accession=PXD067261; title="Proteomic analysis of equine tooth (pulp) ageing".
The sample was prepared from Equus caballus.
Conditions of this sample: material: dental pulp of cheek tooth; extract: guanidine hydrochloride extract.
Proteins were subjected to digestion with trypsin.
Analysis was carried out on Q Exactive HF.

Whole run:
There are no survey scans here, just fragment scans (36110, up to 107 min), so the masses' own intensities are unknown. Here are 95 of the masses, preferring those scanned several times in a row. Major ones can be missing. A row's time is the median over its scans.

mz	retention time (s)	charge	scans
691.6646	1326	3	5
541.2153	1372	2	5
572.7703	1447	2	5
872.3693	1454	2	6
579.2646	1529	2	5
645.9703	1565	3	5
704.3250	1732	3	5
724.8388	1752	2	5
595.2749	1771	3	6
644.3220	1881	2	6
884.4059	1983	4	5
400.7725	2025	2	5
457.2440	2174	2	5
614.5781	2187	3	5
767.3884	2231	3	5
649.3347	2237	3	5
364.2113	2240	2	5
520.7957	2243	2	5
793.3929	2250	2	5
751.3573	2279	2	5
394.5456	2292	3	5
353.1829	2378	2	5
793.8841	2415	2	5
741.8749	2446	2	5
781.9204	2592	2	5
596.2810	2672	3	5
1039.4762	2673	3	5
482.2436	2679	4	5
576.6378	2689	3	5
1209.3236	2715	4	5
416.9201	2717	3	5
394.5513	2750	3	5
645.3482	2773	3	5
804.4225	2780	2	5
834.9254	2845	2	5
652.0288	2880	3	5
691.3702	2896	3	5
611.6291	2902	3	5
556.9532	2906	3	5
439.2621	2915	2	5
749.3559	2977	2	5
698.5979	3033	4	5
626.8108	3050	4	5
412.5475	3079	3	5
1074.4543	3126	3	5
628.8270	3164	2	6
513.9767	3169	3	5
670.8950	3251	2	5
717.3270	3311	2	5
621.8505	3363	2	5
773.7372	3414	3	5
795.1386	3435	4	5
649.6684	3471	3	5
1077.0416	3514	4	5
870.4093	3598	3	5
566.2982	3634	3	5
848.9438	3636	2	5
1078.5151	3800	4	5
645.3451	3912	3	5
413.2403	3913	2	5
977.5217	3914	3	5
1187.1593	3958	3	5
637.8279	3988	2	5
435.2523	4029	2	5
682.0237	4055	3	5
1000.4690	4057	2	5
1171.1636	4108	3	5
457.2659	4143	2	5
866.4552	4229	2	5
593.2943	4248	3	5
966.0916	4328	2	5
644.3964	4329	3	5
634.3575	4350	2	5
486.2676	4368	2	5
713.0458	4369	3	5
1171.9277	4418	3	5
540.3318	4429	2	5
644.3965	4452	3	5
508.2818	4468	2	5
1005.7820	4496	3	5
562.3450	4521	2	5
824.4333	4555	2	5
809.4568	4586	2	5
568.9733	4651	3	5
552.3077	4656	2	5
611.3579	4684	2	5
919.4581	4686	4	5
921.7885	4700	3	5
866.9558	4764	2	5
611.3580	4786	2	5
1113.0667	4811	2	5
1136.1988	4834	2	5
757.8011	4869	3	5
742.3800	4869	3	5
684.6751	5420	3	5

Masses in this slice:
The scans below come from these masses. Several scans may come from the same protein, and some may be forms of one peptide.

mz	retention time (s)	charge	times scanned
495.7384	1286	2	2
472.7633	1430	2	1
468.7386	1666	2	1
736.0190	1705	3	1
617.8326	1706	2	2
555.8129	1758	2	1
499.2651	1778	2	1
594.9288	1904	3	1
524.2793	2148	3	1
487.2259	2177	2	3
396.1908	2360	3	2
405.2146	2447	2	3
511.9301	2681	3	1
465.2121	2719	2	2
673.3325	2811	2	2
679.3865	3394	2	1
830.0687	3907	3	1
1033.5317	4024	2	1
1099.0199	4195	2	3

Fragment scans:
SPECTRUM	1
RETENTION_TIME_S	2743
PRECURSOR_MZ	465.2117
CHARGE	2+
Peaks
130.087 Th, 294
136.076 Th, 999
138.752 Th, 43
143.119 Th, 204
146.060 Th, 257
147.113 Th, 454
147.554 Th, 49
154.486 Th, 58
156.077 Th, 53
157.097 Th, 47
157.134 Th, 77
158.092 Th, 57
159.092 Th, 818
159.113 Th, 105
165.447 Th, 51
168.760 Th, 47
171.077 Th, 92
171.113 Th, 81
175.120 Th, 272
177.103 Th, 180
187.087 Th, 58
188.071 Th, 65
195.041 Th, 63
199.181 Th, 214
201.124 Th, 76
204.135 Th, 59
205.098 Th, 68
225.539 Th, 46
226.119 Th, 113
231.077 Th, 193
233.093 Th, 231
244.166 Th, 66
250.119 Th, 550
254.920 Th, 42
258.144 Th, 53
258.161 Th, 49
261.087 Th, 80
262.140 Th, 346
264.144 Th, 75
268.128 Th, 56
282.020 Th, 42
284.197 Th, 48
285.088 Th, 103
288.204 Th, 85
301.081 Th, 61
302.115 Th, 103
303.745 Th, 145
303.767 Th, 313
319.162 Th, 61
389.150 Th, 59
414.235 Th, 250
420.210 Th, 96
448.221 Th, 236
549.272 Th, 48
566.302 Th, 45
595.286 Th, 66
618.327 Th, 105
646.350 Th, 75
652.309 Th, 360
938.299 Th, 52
Assignments: {"147.113": "y1", "262.140": "y2", "448.221": "y3", "595.286": "y4", "652.309": "y5", "130.087": "y1-NH3", "261.087": "b2-NH3", "250.119": "a2", "177.103": "int(GF-CO)", "205.098": "int(GF)", "302.115": "int(WD)", "136.076": "immonium Y", "159.092": "immonium W"}
First choice: NYGFWDK
Confidence: 98%
Could also be: none
From: Hyaluronan and proteoglycan link protein 1 (HAPLN1, Q28381)

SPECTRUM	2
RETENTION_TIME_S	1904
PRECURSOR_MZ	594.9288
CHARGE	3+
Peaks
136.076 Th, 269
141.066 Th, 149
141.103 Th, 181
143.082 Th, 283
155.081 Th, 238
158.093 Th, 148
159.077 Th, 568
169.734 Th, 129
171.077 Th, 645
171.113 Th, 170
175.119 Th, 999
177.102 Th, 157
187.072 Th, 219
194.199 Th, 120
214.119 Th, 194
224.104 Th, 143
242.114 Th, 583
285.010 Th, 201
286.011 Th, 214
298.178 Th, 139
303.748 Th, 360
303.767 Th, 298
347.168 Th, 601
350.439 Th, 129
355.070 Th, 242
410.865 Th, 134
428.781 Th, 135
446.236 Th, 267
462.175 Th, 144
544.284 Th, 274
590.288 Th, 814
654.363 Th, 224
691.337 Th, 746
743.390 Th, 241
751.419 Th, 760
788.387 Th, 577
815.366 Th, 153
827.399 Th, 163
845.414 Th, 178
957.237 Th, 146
Assignments: {"175.119": "y1", "347.168": "y3", "446.236": "y4", "590.288": "y6", "691.337": "y7", "788.387": "y8", "845.414": "y9", "187.072": "b2", "158.093": "y1-NH3", "827.399": "y9-H2O", "159.077": "a2", "155.081": "int(GP)"}
First choice: GEQGFM(ox)GNTGPTGSVGDR
Confidence: 90%
Could also be: none
From: Collagen type IV alpha 2 chain (COL4A2, F6Q0M8)

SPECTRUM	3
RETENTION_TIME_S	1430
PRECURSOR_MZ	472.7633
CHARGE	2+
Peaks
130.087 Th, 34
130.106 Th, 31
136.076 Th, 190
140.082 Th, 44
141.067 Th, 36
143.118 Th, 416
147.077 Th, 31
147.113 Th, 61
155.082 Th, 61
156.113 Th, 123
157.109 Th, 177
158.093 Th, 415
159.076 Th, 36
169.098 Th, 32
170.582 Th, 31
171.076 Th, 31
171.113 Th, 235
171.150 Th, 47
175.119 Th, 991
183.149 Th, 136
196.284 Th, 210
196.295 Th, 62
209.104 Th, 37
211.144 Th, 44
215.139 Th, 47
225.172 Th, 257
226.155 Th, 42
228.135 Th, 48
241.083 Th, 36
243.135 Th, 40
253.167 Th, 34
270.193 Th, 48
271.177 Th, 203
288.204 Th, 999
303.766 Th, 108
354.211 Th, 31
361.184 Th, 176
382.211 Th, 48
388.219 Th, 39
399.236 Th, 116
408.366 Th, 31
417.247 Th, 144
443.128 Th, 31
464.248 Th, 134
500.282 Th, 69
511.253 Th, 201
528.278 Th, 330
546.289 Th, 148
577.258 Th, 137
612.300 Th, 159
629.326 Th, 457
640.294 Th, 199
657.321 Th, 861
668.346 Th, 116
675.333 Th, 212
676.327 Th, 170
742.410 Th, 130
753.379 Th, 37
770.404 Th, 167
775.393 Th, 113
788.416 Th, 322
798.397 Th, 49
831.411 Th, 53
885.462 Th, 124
Assignments: {"175.119": "y1", "288.204": "y2", "417.247": "y3", "546.289": "y4", "675.333": "y5", "788.416": "y6", "270.193": "b2", "399.236": "b3", "528.278": "b4", "657.321": "b5", "770.404": "b6", "157.109": "y1-H2O", "158.093": "y1-NH3", "271.177": "y2-NH3", "253.167": "b2-NH3", "382.211": "b3-NH3", "511.253": "b4-NH3", "640.294": "b5-NH3", "753.379": "b6-NH3", "500.282": "a4", "629.326": "a5", "742.410": "a6", "464.248": "precursor-NH3 2+", "215.139": "int(LE-CO)", "243.135": "int(LE)"}
First choice: RLEEELR
Confidence: 40%
Could also be: RIEEEIR (confidence 40%); RLEEEIR (confidence 20%)
From: Plectin (PLEC, A0A5F5PQE5)

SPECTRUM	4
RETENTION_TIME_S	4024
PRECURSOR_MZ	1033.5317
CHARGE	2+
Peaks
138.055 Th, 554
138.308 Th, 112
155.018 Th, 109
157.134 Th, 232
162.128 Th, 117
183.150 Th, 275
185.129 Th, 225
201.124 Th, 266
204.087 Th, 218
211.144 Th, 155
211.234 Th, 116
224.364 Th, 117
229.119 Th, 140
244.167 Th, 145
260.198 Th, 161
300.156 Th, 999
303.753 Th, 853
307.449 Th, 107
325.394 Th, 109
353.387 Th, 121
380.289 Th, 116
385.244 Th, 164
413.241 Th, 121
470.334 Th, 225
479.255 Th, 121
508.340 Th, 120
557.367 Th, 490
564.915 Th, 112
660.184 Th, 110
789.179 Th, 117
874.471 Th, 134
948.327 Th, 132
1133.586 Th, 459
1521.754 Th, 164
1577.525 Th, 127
Assignments: {"260.198": "y2", "470.334": "y4", "557.367": "y5", "874.471": "y8", "1133.586": "y11", "185.129": "b2", "300.156": "b3", "413.241": "b4", "479.255": "y9-H2O 2+", "157.134": "a2", "385.244": "a4", "183.150": "int(PL-CO)", "201.124": "int(ID-CO)", "211.144": "int(PL)", "229.119": "int(ID)"}
First choice: AIDIYEQVGTTAMDSPLLK isolated at M+1
Confidence: 90%
Could also be: none
From: NSF attachment protein alpha (NAPA, F7DE75)

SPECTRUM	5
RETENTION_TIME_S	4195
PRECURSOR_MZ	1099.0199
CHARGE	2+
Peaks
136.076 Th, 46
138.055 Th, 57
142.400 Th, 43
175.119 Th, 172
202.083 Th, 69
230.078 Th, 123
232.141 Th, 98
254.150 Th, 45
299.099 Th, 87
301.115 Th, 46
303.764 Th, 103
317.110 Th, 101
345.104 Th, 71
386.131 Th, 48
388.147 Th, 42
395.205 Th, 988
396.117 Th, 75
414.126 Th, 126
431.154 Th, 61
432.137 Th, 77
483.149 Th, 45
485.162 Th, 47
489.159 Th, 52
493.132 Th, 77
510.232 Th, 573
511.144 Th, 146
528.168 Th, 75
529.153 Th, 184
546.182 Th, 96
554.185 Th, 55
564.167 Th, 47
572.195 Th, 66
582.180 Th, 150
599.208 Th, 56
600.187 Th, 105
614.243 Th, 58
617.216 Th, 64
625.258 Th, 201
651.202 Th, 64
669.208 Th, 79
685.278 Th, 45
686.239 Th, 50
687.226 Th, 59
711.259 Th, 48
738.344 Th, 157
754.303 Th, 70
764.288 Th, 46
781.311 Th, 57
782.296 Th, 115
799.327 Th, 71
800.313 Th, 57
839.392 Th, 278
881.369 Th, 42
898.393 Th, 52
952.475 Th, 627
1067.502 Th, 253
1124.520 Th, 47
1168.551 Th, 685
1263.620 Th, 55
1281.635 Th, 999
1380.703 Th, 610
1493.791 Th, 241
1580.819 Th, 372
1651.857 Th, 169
Assignments: {"175.119": "y1", "232.141": "y2", "395.205": "y3", "510.232": "y4", "625.258": "y5", "738.344": "y6", "839.392": "y7", "952.475": "y8", "1067.502": "y9", "1168.551": "y10", "1281.635": "y11", "1380.703": "y12", "1493.791": "y13", "1580.819": "y14", "1651.857": "y15", "202.083": "b3", "317.110": "b4", "431.154": "b5", "546.182": "b6", "617.216": "b7", "1263.620": "y11-H2O", "299.099": "b4-H2O", "414.126": "b5-NH3", "528.168": "b6-H2O", "529.153": "b6-NH3", "599.208": "b7-H2O", "600.187": "b7-NH3", "686.239": "b8-H2O", "687.226": "b8-NH3", "799.327": "b9-H2O", "800.313": "b9-NH3", "898.393": "b10-H2O", "230.078": "int(DN)", "301.115": "int(NDA)", "345.104": "int(DND)", "388.147": "int(NDAS)", "432.137": "int(SDND)", "136.076": "immonium Y"}
First choice: GGSDNDASLVITDLTLDDYGR
Confidence: 99%
Could also be: none
From: Hyaluronan and proteoglycan link protein 1 (HAPLN1, Q28381)

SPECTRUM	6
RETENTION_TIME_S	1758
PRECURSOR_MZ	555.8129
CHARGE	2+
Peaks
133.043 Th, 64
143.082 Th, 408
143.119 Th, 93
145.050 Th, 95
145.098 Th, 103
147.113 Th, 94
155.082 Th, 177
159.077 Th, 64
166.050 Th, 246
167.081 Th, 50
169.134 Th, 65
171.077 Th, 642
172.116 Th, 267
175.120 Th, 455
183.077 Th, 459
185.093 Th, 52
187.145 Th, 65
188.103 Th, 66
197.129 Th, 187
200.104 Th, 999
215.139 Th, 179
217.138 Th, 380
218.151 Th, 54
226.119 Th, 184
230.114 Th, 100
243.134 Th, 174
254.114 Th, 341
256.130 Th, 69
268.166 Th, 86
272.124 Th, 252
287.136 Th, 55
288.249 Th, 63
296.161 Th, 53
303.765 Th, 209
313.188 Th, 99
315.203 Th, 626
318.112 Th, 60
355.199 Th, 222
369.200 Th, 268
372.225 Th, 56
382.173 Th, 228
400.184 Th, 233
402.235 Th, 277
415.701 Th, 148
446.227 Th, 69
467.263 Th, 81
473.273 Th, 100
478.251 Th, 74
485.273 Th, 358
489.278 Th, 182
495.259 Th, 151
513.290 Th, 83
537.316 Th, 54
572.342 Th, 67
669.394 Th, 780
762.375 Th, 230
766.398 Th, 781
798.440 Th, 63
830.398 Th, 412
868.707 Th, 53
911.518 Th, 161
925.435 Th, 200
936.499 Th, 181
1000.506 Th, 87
Assignments: {"147.113": "y1", "218.151": "y2", "315.203": "y3", "402.235": "y4", "473.273": "y5", "572.342": "y6", "669.394": "y7", "798.440": "y8", "911.518": "y9", "200.104": "b2", "313.188": "b3", "183.077": "b2-NH3", "296.161": "b3-NH3", "256.130": "int(ASP)", "268.166": "int(PVA)", "355.199": "int(PVAS)"}
First choice: AQLEPVASPAK
Confidence: 99%
Could also be: none
From: Plectin (PLEC, A0A5F5PQE5)

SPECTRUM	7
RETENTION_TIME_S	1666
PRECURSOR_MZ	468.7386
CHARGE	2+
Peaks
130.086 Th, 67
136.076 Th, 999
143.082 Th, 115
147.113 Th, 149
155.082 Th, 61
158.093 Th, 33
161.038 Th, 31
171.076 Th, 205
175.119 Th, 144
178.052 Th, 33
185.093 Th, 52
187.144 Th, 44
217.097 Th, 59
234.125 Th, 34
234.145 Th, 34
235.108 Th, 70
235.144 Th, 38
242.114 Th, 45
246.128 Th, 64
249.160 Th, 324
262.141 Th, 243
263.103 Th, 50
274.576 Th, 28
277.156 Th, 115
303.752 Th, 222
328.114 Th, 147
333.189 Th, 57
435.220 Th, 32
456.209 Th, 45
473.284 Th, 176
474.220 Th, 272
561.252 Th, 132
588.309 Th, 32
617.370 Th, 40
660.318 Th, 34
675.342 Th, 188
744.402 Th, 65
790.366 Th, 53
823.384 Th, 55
Assignments: {"147.113": "y1", "262.141": "y2", "474.220": "y4", "561.252": "y5", "660.318": "y6", "823.384": "y7", "277.156": "b2", "675.342": "b6", "790.366": "b7", "130.086": "y1-NH3", "456.209": "y4-H2O", "249.160": "a2", "185.093": "int(SP)", "328.114": "int(PDD)", "136.076": "immonium Y"}
First choice: LYVSPDDK
Confidence: 99%
Could also be: none
From: Phosphate regulating endopeptidase X-linked (PHEX, F6ZQA0)

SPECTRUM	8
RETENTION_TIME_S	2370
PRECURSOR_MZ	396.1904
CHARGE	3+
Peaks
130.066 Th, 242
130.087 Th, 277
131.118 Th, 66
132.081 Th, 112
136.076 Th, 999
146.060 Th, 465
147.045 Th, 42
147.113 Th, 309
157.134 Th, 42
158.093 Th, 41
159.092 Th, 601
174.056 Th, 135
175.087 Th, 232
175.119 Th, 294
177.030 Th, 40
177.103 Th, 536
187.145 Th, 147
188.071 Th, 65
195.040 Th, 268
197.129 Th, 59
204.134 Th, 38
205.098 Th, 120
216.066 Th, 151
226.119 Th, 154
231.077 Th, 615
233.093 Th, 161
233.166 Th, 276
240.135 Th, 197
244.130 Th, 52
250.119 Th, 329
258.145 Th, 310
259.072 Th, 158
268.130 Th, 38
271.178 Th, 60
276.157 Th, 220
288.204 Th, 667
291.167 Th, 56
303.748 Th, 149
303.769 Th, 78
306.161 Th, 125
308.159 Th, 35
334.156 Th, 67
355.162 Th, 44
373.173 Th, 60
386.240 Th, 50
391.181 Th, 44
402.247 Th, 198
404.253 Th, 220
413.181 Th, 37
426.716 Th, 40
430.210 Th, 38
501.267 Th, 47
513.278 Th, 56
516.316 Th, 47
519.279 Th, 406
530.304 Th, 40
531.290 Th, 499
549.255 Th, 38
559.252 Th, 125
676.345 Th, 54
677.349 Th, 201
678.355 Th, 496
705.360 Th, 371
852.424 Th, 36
Relative to scan 1, this peptide measures about 257.14 Da heavier. Shared peaks include scan 1's y1. Moved by the same mass: that scan's y2 to 519.279 (y4 here), y3 to 705.360 (y5 here), y4 to 852.424 (y6 here).
Assignments: {"147.113": "y1", "276.157": "y2", "404.253": "y3", "519.279": "y4", "705.360": "y5", "852.424": "y6", "426.716": "y6 2+", "130.087": "y1-NH3", "258.145": "y2-H2O", "386.240": "y3-H2O", "501.267": "y4-H2O", "250.119": "a2", "355.162": "int(DKE-H2O)", "373.173": "int(DKE)", "391.181": "int(GFW)", "430.210": "int(WDK)", "559.252": "int(WDKE)", "136.076": "immonium Y", "159.092": "immonium W"}
First choice: NYGFWDKEK
Confidence: 99%
Could also be: none
From: Hyaluronan and proteoglycan link protein 1 (HAPLN1, Q28381)

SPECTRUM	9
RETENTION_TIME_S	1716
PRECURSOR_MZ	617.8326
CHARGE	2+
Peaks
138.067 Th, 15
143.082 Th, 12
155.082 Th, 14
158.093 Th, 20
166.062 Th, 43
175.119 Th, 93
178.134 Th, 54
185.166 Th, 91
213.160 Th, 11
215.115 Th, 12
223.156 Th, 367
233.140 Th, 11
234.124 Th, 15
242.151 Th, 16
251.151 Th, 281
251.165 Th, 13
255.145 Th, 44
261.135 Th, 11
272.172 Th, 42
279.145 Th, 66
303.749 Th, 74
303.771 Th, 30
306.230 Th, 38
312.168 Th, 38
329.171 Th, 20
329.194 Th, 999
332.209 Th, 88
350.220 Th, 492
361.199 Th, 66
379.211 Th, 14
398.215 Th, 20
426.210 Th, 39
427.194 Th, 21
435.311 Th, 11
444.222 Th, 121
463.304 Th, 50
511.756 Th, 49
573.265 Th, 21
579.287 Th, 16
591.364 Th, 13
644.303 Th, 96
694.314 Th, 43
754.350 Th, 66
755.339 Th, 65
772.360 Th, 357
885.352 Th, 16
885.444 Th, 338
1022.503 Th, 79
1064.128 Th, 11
Assignments: {"175.119": "y1", "272.172": "y2", "329.194": "y3", "444.222": "y4", "573.265": "y5", "644.303": "y6", "772.360": "y7", "885.444": "y8", "1022.503": "y9", "511.756": "y9 2+", "213.160": "b2", "350.220": "b3", "463.304": "b4", "591.364": "b5", "158.093": "y1-NH3", "255.145": "y2-NH3", "312.168": "y3-NH3", "426.210": "y4-H2O", "427.194": "y4-NH3", "754.350": "y7-H2O", "755.339": "y7-NH3", "332.209": "b3-H2O", "185.166": "a2", "435.311": "a4", "155.082": "int(GP)", "223.156": "int(IH-CO)", "242.151": "int(IQ)", "251.151": "int(IH)", "379.211": "int(HIQ)"}
First choice: VIHIQAEN(deam)GPR
Confidence: 99%
Could also be: none
From: Hyaluronan and proteoglycan link protein 1 (HAPLN1, Q28381)

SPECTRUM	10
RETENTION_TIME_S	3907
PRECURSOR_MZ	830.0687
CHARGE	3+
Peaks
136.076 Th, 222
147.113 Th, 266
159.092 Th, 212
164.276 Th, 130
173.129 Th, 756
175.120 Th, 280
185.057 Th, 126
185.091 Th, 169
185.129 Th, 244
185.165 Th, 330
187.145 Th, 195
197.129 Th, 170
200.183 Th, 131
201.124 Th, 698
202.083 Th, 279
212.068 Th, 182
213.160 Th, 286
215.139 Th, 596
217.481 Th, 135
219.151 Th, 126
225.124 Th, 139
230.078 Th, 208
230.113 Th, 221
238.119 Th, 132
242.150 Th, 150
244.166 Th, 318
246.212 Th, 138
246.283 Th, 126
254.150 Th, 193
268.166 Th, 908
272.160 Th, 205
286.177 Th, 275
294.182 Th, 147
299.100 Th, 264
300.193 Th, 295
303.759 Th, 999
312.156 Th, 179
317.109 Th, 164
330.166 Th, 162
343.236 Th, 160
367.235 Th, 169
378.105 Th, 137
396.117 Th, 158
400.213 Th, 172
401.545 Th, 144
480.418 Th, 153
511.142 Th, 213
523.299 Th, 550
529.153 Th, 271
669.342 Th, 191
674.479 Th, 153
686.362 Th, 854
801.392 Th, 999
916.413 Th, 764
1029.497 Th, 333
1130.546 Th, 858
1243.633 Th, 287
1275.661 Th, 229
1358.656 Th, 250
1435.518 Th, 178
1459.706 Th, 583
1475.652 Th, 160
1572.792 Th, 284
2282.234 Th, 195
Against scan 5, this peptide measures about 291.16 Da heavier. The peaks in common include that scan's b3 and b4. Moved by the same mass: that scan's y2 to 523.299 (y4 here), y3 to 686.362 (y5 here), y4 to 801.392 (y6 here), y8 to 1243.633 (y10 here).
Assignments: {"147.113": "y1", "523.299": "y4", "686.362": "y5", "801.392": "y6", "1243.633": "y10", "202.083": "b3", "317.109": "b4", "916.413": "b10", "1029.497": "b11", "1130.546": "b12", "1358.656": "b14", "1459.706": "b15", "1572.792": "b16", "669.342": "y5-NH3", "299.100": "b4-H2O", "529.153": "b6-NH3", "254.150": "int(ASL-H2O)", "272.160": "int(ASL)", "300.193": "int(SLV)", "312.156": "int(ITD-H2O)", "330.166": "int(ITD)", "136.076": "immonium Y"}
First choice: GGSDNDASLVITDLTLDDYGRYK
Confidence: 99%
Could also be: none
From: Hyaluronan and proteoglycan link protein 1 (HAPLN1, Q28381)

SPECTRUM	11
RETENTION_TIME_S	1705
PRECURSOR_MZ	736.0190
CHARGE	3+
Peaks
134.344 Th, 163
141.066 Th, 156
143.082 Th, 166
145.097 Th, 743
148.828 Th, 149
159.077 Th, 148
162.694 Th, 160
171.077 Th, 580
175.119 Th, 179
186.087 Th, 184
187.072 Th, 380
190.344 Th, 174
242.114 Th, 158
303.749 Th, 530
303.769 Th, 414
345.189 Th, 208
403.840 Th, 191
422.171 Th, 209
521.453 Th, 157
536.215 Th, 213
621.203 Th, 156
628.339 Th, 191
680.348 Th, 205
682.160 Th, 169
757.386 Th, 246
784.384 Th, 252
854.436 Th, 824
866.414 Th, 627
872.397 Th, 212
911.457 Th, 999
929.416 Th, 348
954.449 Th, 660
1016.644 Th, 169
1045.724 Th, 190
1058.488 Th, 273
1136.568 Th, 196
Assignments: {"175.119": "y1", "757.386": "y7", "854.436": "y8", "911.457": "y9", "1136.568": "y11", "680.348": "b7", "866.414": "b9", "242.114": "int(P(ox)GA)"}
First choice: RGPP(ox)GAQGEM(ox)GPQGPP(ox)GEP(ox)GLR
Confidence: 35%
Could also be: none
From: Collagen type IV alpha 2 chain (COL4A2, F6Q0M8), if the peptide is right

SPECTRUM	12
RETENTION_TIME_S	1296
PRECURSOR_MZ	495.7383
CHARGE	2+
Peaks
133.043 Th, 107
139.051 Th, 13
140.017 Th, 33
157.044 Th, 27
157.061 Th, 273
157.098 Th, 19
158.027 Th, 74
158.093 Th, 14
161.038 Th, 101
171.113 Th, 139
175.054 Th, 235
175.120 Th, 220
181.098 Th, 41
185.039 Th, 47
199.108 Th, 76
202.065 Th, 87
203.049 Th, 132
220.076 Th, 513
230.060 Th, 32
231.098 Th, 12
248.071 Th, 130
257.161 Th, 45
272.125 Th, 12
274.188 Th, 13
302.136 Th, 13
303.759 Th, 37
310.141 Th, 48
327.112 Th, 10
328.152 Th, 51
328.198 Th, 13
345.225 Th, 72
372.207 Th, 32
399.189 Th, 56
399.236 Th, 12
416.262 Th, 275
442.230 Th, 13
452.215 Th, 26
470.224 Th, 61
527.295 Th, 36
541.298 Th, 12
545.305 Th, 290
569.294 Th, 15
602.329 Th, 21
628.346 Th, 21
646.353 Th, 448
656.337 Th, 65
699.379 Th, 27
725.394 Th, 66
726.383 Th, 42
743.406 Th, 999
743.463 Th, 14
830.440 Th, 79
Assignments: {"175.120": "y1", "274.188": "y2", "345.225": "y3", "416.262": "y4", "545.305": "y5", "646.353": "y6", "743.406": "y7", "372.207": "y7 2+", "830.440": "y8", "248.071": "b2", "158.093": "y1-NH3", "257.161": "y2-NH3", "328.198": "y3-NH3", "399.236": "y4-NH3", "527.295": "y5-H2O", "628.346": "y6-H2O", "725.394": "y7-H2O", "726.383": "y7-NH3", "230.060": "b2-H2O", "327.112": "b3-H2O", "133.043": "a1", "220.076": "a2", "171.113": "int(AV)", "181.098": "int(PT-H2O)", "199.108": "int(PT)", "231.098": "int(TE)", "272.125": "int(EAA)", "302.136": "int(TEA)", "310.141": "int(PTE-H2O)", "328.152": "int(PTE)", "399.189": "int(PTEA)", "470.224": "int(PTEAA)", "569.294": "int(PTEAAV)"}
First choice: C(cam)SPTEAAVR
Confidence: 99%
Could also be: none
From: Hyaluronan and proteoglycan link protein 1 (HAPLN1, Q28381)

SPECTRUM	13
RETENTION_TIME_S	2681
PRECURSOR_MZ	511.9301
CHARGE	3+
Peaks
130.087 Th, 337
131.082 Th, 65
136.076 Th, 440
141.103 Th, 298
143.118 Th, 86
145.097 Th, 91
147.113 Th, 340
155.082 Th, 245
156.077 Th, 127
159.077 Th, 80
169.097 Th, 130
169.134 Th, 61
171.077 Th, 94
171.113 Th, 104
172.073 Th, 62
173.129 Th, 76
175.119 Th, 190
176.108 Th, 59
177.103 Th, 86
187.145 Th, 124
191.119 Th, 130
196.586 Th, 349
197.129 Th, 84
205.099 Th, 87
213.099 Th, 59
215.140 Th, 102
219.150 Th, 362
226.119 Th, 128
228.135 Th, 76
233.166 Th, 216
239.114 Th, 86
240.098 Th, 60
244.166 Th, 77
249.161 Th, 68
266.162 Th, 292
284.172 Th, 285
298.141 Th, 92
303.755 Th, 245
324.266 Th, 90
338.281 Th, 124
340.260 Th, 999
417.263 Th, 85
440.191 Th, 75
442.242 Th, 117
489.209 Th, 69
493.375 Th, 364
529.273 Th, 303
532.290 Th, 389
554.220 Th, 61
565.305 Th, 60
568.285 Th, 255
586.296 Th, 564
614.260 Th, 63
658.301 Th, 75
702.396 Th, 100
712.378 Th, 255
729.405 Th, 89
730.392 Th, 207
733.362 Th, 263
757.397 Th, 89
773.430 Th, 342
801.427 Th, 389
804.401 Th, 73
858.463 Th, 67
Assignments: {"147.113": "y1", "284.172": "y2", "442.242": "y4", "529.273": "y5", "586.296": "y6", "733.362": "y7", "804.401": "y8", "417.263": "b3", "532.290": "b4", "730.392": "b6", "801.427": "b7", "130.087": "y1-NH3", "266.162": "y2-H2O", "568.285": "y6-H2O", "712.378": "b6-H2O", "233.166": "a2", "702.396": "a6", "773.430": "a7"}
First choice: FLRDPTAFGSGTHK
Confidence: 90%
Could also be: none
From: Hyaluronan and proteoglycan link protein 1 (HAPLN1, Q28381)

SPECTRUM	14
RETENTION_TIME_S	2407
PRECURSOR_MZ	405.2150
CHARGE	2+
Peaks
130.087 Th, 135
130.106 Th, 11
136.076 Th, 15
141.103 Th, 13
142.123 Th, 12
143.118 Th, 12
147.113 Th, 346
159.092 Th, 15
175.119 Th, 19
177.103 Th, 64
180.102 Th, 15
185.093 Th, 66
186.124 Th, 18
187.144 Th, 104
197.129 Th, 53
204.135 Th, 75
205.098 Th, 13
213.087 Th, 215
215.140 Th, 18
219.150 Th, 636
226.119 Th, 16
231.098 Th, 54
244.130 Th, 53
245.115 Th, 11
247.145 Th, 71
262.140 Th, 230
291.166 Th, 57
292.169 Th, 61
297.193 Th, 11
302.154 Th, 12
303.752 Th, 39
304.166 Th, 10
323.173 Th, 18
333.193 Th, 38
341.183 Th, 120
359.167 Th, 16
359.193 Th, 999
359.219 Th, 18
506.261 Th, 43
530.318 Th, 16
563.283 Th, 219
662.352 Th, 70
Assignments: {"147.113": "y1", "262.140": "y2", "359.193": "y3", "506.261": "y4", "563.283": "y5", "662.352": "y6", "247.145": "b2", "304.166": "b3", "130.087": "y1-NH3", "244.130": "y2-H2O", "245.115": "y2-NH3", "341.183": "y3-H2O", "219.150": "a2", "177.103": "int(GF-CO)", "185.093": "int(PD-CO)", "205.098": "int(GF)", "213.087": "int(PD)"}
First choice: FVGFPDK
Confidence: 99%
Could also be: none
From: Hyaluronan and proteoglycan link protein 1 (HAPLN1, Q28381)

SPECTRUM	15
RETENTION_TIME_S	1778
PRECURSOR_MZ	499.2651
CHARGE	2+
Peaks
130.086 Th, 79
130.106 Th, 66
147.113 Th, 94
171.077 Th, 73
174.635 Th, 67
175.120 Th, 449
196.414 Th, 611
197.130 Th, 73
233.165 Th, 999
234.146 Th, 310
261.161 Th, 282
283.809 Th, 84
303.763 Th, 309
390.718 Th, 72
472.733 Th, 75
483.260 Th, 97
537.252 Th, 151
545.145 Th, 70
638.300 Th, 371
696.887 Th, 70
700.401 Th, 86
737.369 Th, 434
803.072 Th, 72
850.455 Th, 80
Assignments: {"147.113": "y1", "234.146": "y2", "537.252": "y5", "638.300": "y6", "737.369": "y7", "850.455": "y8", "261.161": "b2", "130.086": "y1-NH3", "233.165": "a2"}
First choice: FLVTSSESK
Confidence: 99%
Could also be: none
From: Basigin (A0A3Q2GVR9)

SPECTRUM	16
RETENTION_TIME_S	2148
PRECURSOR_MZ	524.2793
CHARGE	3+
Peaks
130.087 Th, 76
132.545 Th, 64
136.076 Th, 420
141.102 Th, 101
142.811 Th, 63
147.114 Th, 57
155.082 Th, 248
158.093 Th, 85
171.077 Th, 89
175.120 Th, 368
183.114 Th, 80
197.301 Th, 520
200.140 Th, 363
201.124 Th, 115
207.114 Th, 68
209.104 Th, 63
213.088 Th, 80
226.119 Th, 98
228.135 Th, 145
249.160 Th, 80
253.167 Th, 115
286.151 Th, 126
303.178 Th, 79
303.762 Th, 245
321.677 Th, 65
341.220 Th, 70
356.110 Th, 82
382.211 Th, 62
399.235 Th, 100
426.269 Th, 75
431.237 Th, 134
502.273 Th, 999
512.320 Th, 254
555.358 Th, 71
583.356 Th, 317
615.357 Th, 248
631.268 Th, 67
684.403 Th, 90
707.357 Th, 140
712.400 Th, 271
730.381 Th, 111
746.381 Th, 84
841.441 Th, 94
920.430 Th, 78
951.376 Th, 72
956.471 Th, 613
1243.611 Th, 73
Assignments: {"175.120": "y1", "303.178": "y2", "431.237": "y3", "502.273": "y4", "615.357": "y5", "730.381": "y6", "399.235": "b3", "512.320": "b4", "583.356": "b5", "712.400": "b6", "841.441": "b7", "956.471": "b8", "158.093": "y1-NH3", "286.151": "y2-NH3", "253.167": "b2-NH3", "382.211": "b3-NH3", "555.358": "a5", "684.403": "a6"}
First choice: LRELAEEDLAQQR
Confidence: 99%
Could also be: none
From: Plectin (PLEC, A0A5F5PQE5)

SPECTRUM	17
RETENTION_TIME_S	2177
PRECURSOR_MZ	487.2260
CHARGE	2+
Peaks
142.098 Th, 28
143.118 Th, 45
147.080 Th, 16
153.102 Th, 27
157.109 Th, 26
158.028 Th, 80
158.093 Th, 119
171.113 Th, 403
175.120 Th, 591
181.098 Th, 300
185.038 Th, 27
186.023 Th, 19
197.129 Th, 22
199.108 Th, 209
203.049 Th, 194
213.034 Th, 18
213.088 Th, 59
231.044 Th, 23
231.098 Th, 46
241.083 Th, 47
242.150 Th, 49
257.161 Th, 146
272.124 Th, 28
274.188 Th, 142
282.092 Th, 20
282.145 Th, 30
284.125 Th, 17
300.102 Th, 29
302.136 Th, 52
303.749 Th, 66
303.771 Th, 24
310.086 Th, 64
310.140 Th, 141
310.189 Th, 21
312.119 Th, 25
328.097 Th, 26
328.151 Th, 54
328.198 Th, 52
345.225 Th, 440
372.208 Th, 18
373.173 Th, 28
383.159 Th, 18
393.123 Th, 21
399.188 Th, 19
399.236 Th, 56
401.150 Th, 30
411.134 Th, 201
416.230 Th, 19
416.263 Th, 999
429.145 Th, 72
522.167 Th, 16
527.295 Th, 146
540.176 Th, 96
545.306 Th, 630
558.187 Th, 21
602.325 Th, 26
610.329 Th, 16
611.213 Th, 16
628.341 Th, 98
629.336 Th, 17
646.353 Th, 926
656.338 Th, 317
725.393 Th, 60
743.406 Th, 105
Against scan 12, the neutral mass is about 17.02 Da lighter. The peaks in common include scan 12's y1, y2, y3, y4, y5, y6, y7 and y7 2+. Shifted by that mass: scan 12's b2 to 231.044.
Assignments: {"175.120": "y1", "274.188": "y2", "345.225": "y3", "416.263": "y4", "545.306": "y5", "646.353": "y6", "743.406": "y7", "372.208": "y7 2+", "231.044": "b2", "328.097": "b3", "429.145": "b4", "558.187": "b5", "157.109": "y1-H2O", "158.093": "y1-NH3", "257.161": "y2-NH3", "328.198": "y3-NH3", "399.236": "y4-NH3", "527.295": "y5-H2O", "628.341": "y6-H2O", "725.393": "y7-H2O", "213.034": "b2-H2O", "310.086": "b3-H2O", "411.134": "b4-H2O", "540.176": "b5-H2O", "611.213": "b6-H2O", "203.049": "a2", "300.102": "a3", "401.150": "a4", "143.118": "int(AV-CO)", "171.113": "int(AV)", "181.098": "int(PT-H2O)", "199.108": "int(PT)", "213.088": "int(TE-H2O)", "231.098": "int(TE)", "242.150": "int(AAV)", "272.124": "int(EAA)", "284.125": "int(TEA-H2O)", "302.136": "int(TEA)", "310.140": "int(PTE-H2O)", "328.151": "int(PTE)", "373.173": "int(TEAA)", "399.188": "int(PTEA)"}
First choice: C(pyrocam)SPTEAAVR
Confidence: 75%
Could also be: none
From: Hyaluronan and proteoglycan link protein 1 (HAPLN1, Q28381), if the peptide is right

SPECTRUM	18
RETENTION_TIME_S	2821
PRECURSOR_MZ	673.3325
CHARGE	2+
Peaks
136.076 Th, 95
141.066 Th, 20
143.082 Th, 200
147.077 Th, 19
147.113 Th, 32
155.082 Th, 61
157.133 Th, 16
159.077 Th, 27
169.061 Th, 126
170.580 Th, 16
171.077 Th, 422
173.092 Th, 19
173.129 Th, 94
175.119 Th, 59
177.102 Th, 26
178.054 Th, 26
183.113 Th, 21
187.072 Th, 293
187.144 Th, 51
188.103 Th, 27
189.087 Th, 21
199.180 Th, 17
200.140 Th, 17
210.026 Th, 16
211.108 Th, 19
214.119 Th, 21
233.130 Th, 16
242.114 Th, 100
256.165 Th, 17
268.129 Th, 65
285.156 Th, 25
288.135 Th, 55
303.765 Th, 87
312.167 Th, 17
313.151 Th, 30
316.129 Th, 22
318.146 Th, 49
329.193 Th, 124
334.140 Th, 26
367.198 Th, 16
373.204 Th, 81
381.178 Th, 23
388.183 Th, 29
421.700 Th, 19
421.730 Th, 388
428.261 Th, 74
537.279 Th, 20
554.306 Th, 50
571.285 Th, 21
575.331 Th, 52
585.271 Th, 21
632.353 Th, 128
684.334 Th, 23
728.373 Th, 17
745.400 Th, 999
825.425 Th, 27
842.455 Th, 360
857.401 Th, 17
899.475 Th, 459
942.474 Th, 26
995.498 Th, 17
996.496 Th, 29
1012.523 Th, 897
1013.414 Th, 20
Assignments: {"175.119": "y1", "329.193": "y3", "428.261": "y4", "575.331": "y5", "632.353": "y6", "745.400": "y7", "373.204": "y7 2+", "842.455": "y8", "421.730": "y8 2+", "899.475": "y9", "187.072": "b2", "312.167": "y3-NH3", "728.373": "y7-NH3", "825.425": "y8-NH3", "169.061": "b2-H2O", "159.077": "a2", "143.082": "int(P(ox)G-CO)", "155.082": "int(PG)", "171.077": "int(P(ox)G)", "183.113": "int(PP(ox)-CO)", "211.108": "int(PP(ox))", "268.129": "int(GPP(ox))", "318.146": "int(GYP)", "571.285": "int(PP(ox)GFVG)", "136.076": "immonium Y"}
First choice: EGYPGPP(ox)GFVGPR
Confidence: 90%
Could also be: none
From: Collagen type IV alpha 2 chain (COL4A2, F6Q0M8)

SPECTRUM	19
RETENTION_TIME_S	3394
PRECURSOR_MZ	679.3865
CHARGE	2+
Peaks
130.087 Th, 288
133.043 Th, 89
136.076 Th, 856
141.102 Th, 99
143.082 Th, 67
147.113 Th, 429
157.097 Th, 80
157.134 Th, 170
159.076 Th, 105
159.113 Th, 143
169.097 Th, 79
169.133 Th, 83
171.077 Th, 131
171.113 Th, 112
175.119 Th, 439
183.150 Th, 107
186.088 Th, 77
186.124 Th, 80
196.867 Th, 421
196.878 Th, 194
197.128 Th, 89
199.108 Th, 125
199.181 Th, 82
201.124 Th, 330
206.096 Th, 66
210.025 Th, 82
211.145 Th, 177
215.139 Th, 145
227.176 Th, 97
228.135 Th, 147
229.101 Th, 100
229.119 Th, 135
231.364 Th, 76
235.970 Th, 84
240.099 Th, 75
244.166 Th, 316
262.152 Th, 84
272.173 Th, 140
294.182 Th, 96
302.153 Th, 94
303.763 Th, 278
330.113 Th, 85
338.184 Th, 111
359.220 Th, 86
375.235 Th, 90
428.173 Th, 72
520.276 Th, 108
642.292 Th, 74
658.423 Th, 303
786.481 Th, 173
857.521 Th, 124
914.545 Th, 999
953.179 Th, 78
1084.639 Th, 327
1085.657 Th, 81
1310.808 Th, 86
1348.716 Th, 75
Assignments: {"175.119": "y1", "262.152": "y2", "375.235": "y3", "658.423": "y6", "786.481": "y7", "857.521": "y8", "914.545": "y9", "1084.639": "y11", "143.082": "b2", "228.135": "int(GLG)", "302.153": "int(MGL)"}
First choice: AAMGLGAQGLLLSR
Confidence: 99%
Could also be: none
From: 2-hydroxyacyl-CoA lyase 2 (ILVBL, F6QMZ5)

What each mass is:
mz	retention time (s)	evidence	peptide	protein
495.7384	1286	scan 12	C(cam)SPTEAAVR	HAPLN1
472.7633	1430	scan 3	RLEEELR (I or L uncertain)	PLEC
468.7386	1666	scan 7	LYVSPDDK	PHEX
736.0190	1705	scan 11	RGPP(ox)GAQGEM(ox)GPQGPP(ox)GEP(ox)GLR (only a guess)	COL4A2, if the peptide is right
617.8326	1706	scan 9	VIHIQAEN(deam)GPR	HAPLN1
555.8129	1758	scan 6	AQLEPVASPAK	PLEC
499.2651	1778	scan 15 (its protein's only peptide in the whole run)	FLVTSSESK	Basigin (A0A3Q2GVR9) (rests on one peptide)
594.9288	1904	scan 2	GEQGFM(ox)GNTGPTGSVGDR	COL4A2
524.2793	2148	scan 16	LRELAEEDLAQQR	PLEC
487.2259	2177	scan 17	C(pyrocam)SPTEAAVR (uncertain)	HAPLN1, if the peptide is right
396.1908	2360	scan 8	NYGFWDKEK	HAPLN1
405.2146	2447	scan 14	FVGFPDK	HAPLN1
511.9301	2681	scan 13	FLRDPTAFGSGTHK	HAPLN1
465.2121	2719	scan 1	NYGFWDK	HAPLN1
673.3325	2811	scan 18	EGYPGPP(ox)GFVGPR	COL4A2
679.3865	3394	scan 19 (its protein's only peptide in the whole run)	AAMGLGAQGLLLSR	ILVBL (rests on one peptide)
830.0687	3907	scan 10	GGSDNDASLVITDLTLDDYGRYK	HAPLN1
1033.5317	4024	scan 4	AIDIYEQVGTTAMDSPLLK isolated at M+1	NAPA
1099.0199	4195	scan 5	GGSDNDASLVITDLTLDDYGR	HAPLN1

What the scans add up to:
- Scans 1, 5, 8, 9, 10, 12, 13 and 14: 8 peptides of Hyaluronan and proteoglycan link protein 1 (HAPLN1, Q28381). These scans cover residues 29-39, 63-76, 116-138, 237-245 and 325-340 of its 354 residues. Scan 17 may belong here too.
- Scans 2 and 18: 2 peptides of Collagen type IV alpha 2 chain (COL4A2, F6Q0M8). These scans cover residues 774-786 and 1396-1413 of its 1758 residues. Scan 11 may belong here too.
- Scans 3, 6 and 16: 3 peptides of Plectin (PLEC, A0A5F5PQE5). These scans cover residues 1438-1448, 1596-1602 and 2440-2452 of its 4694 residues.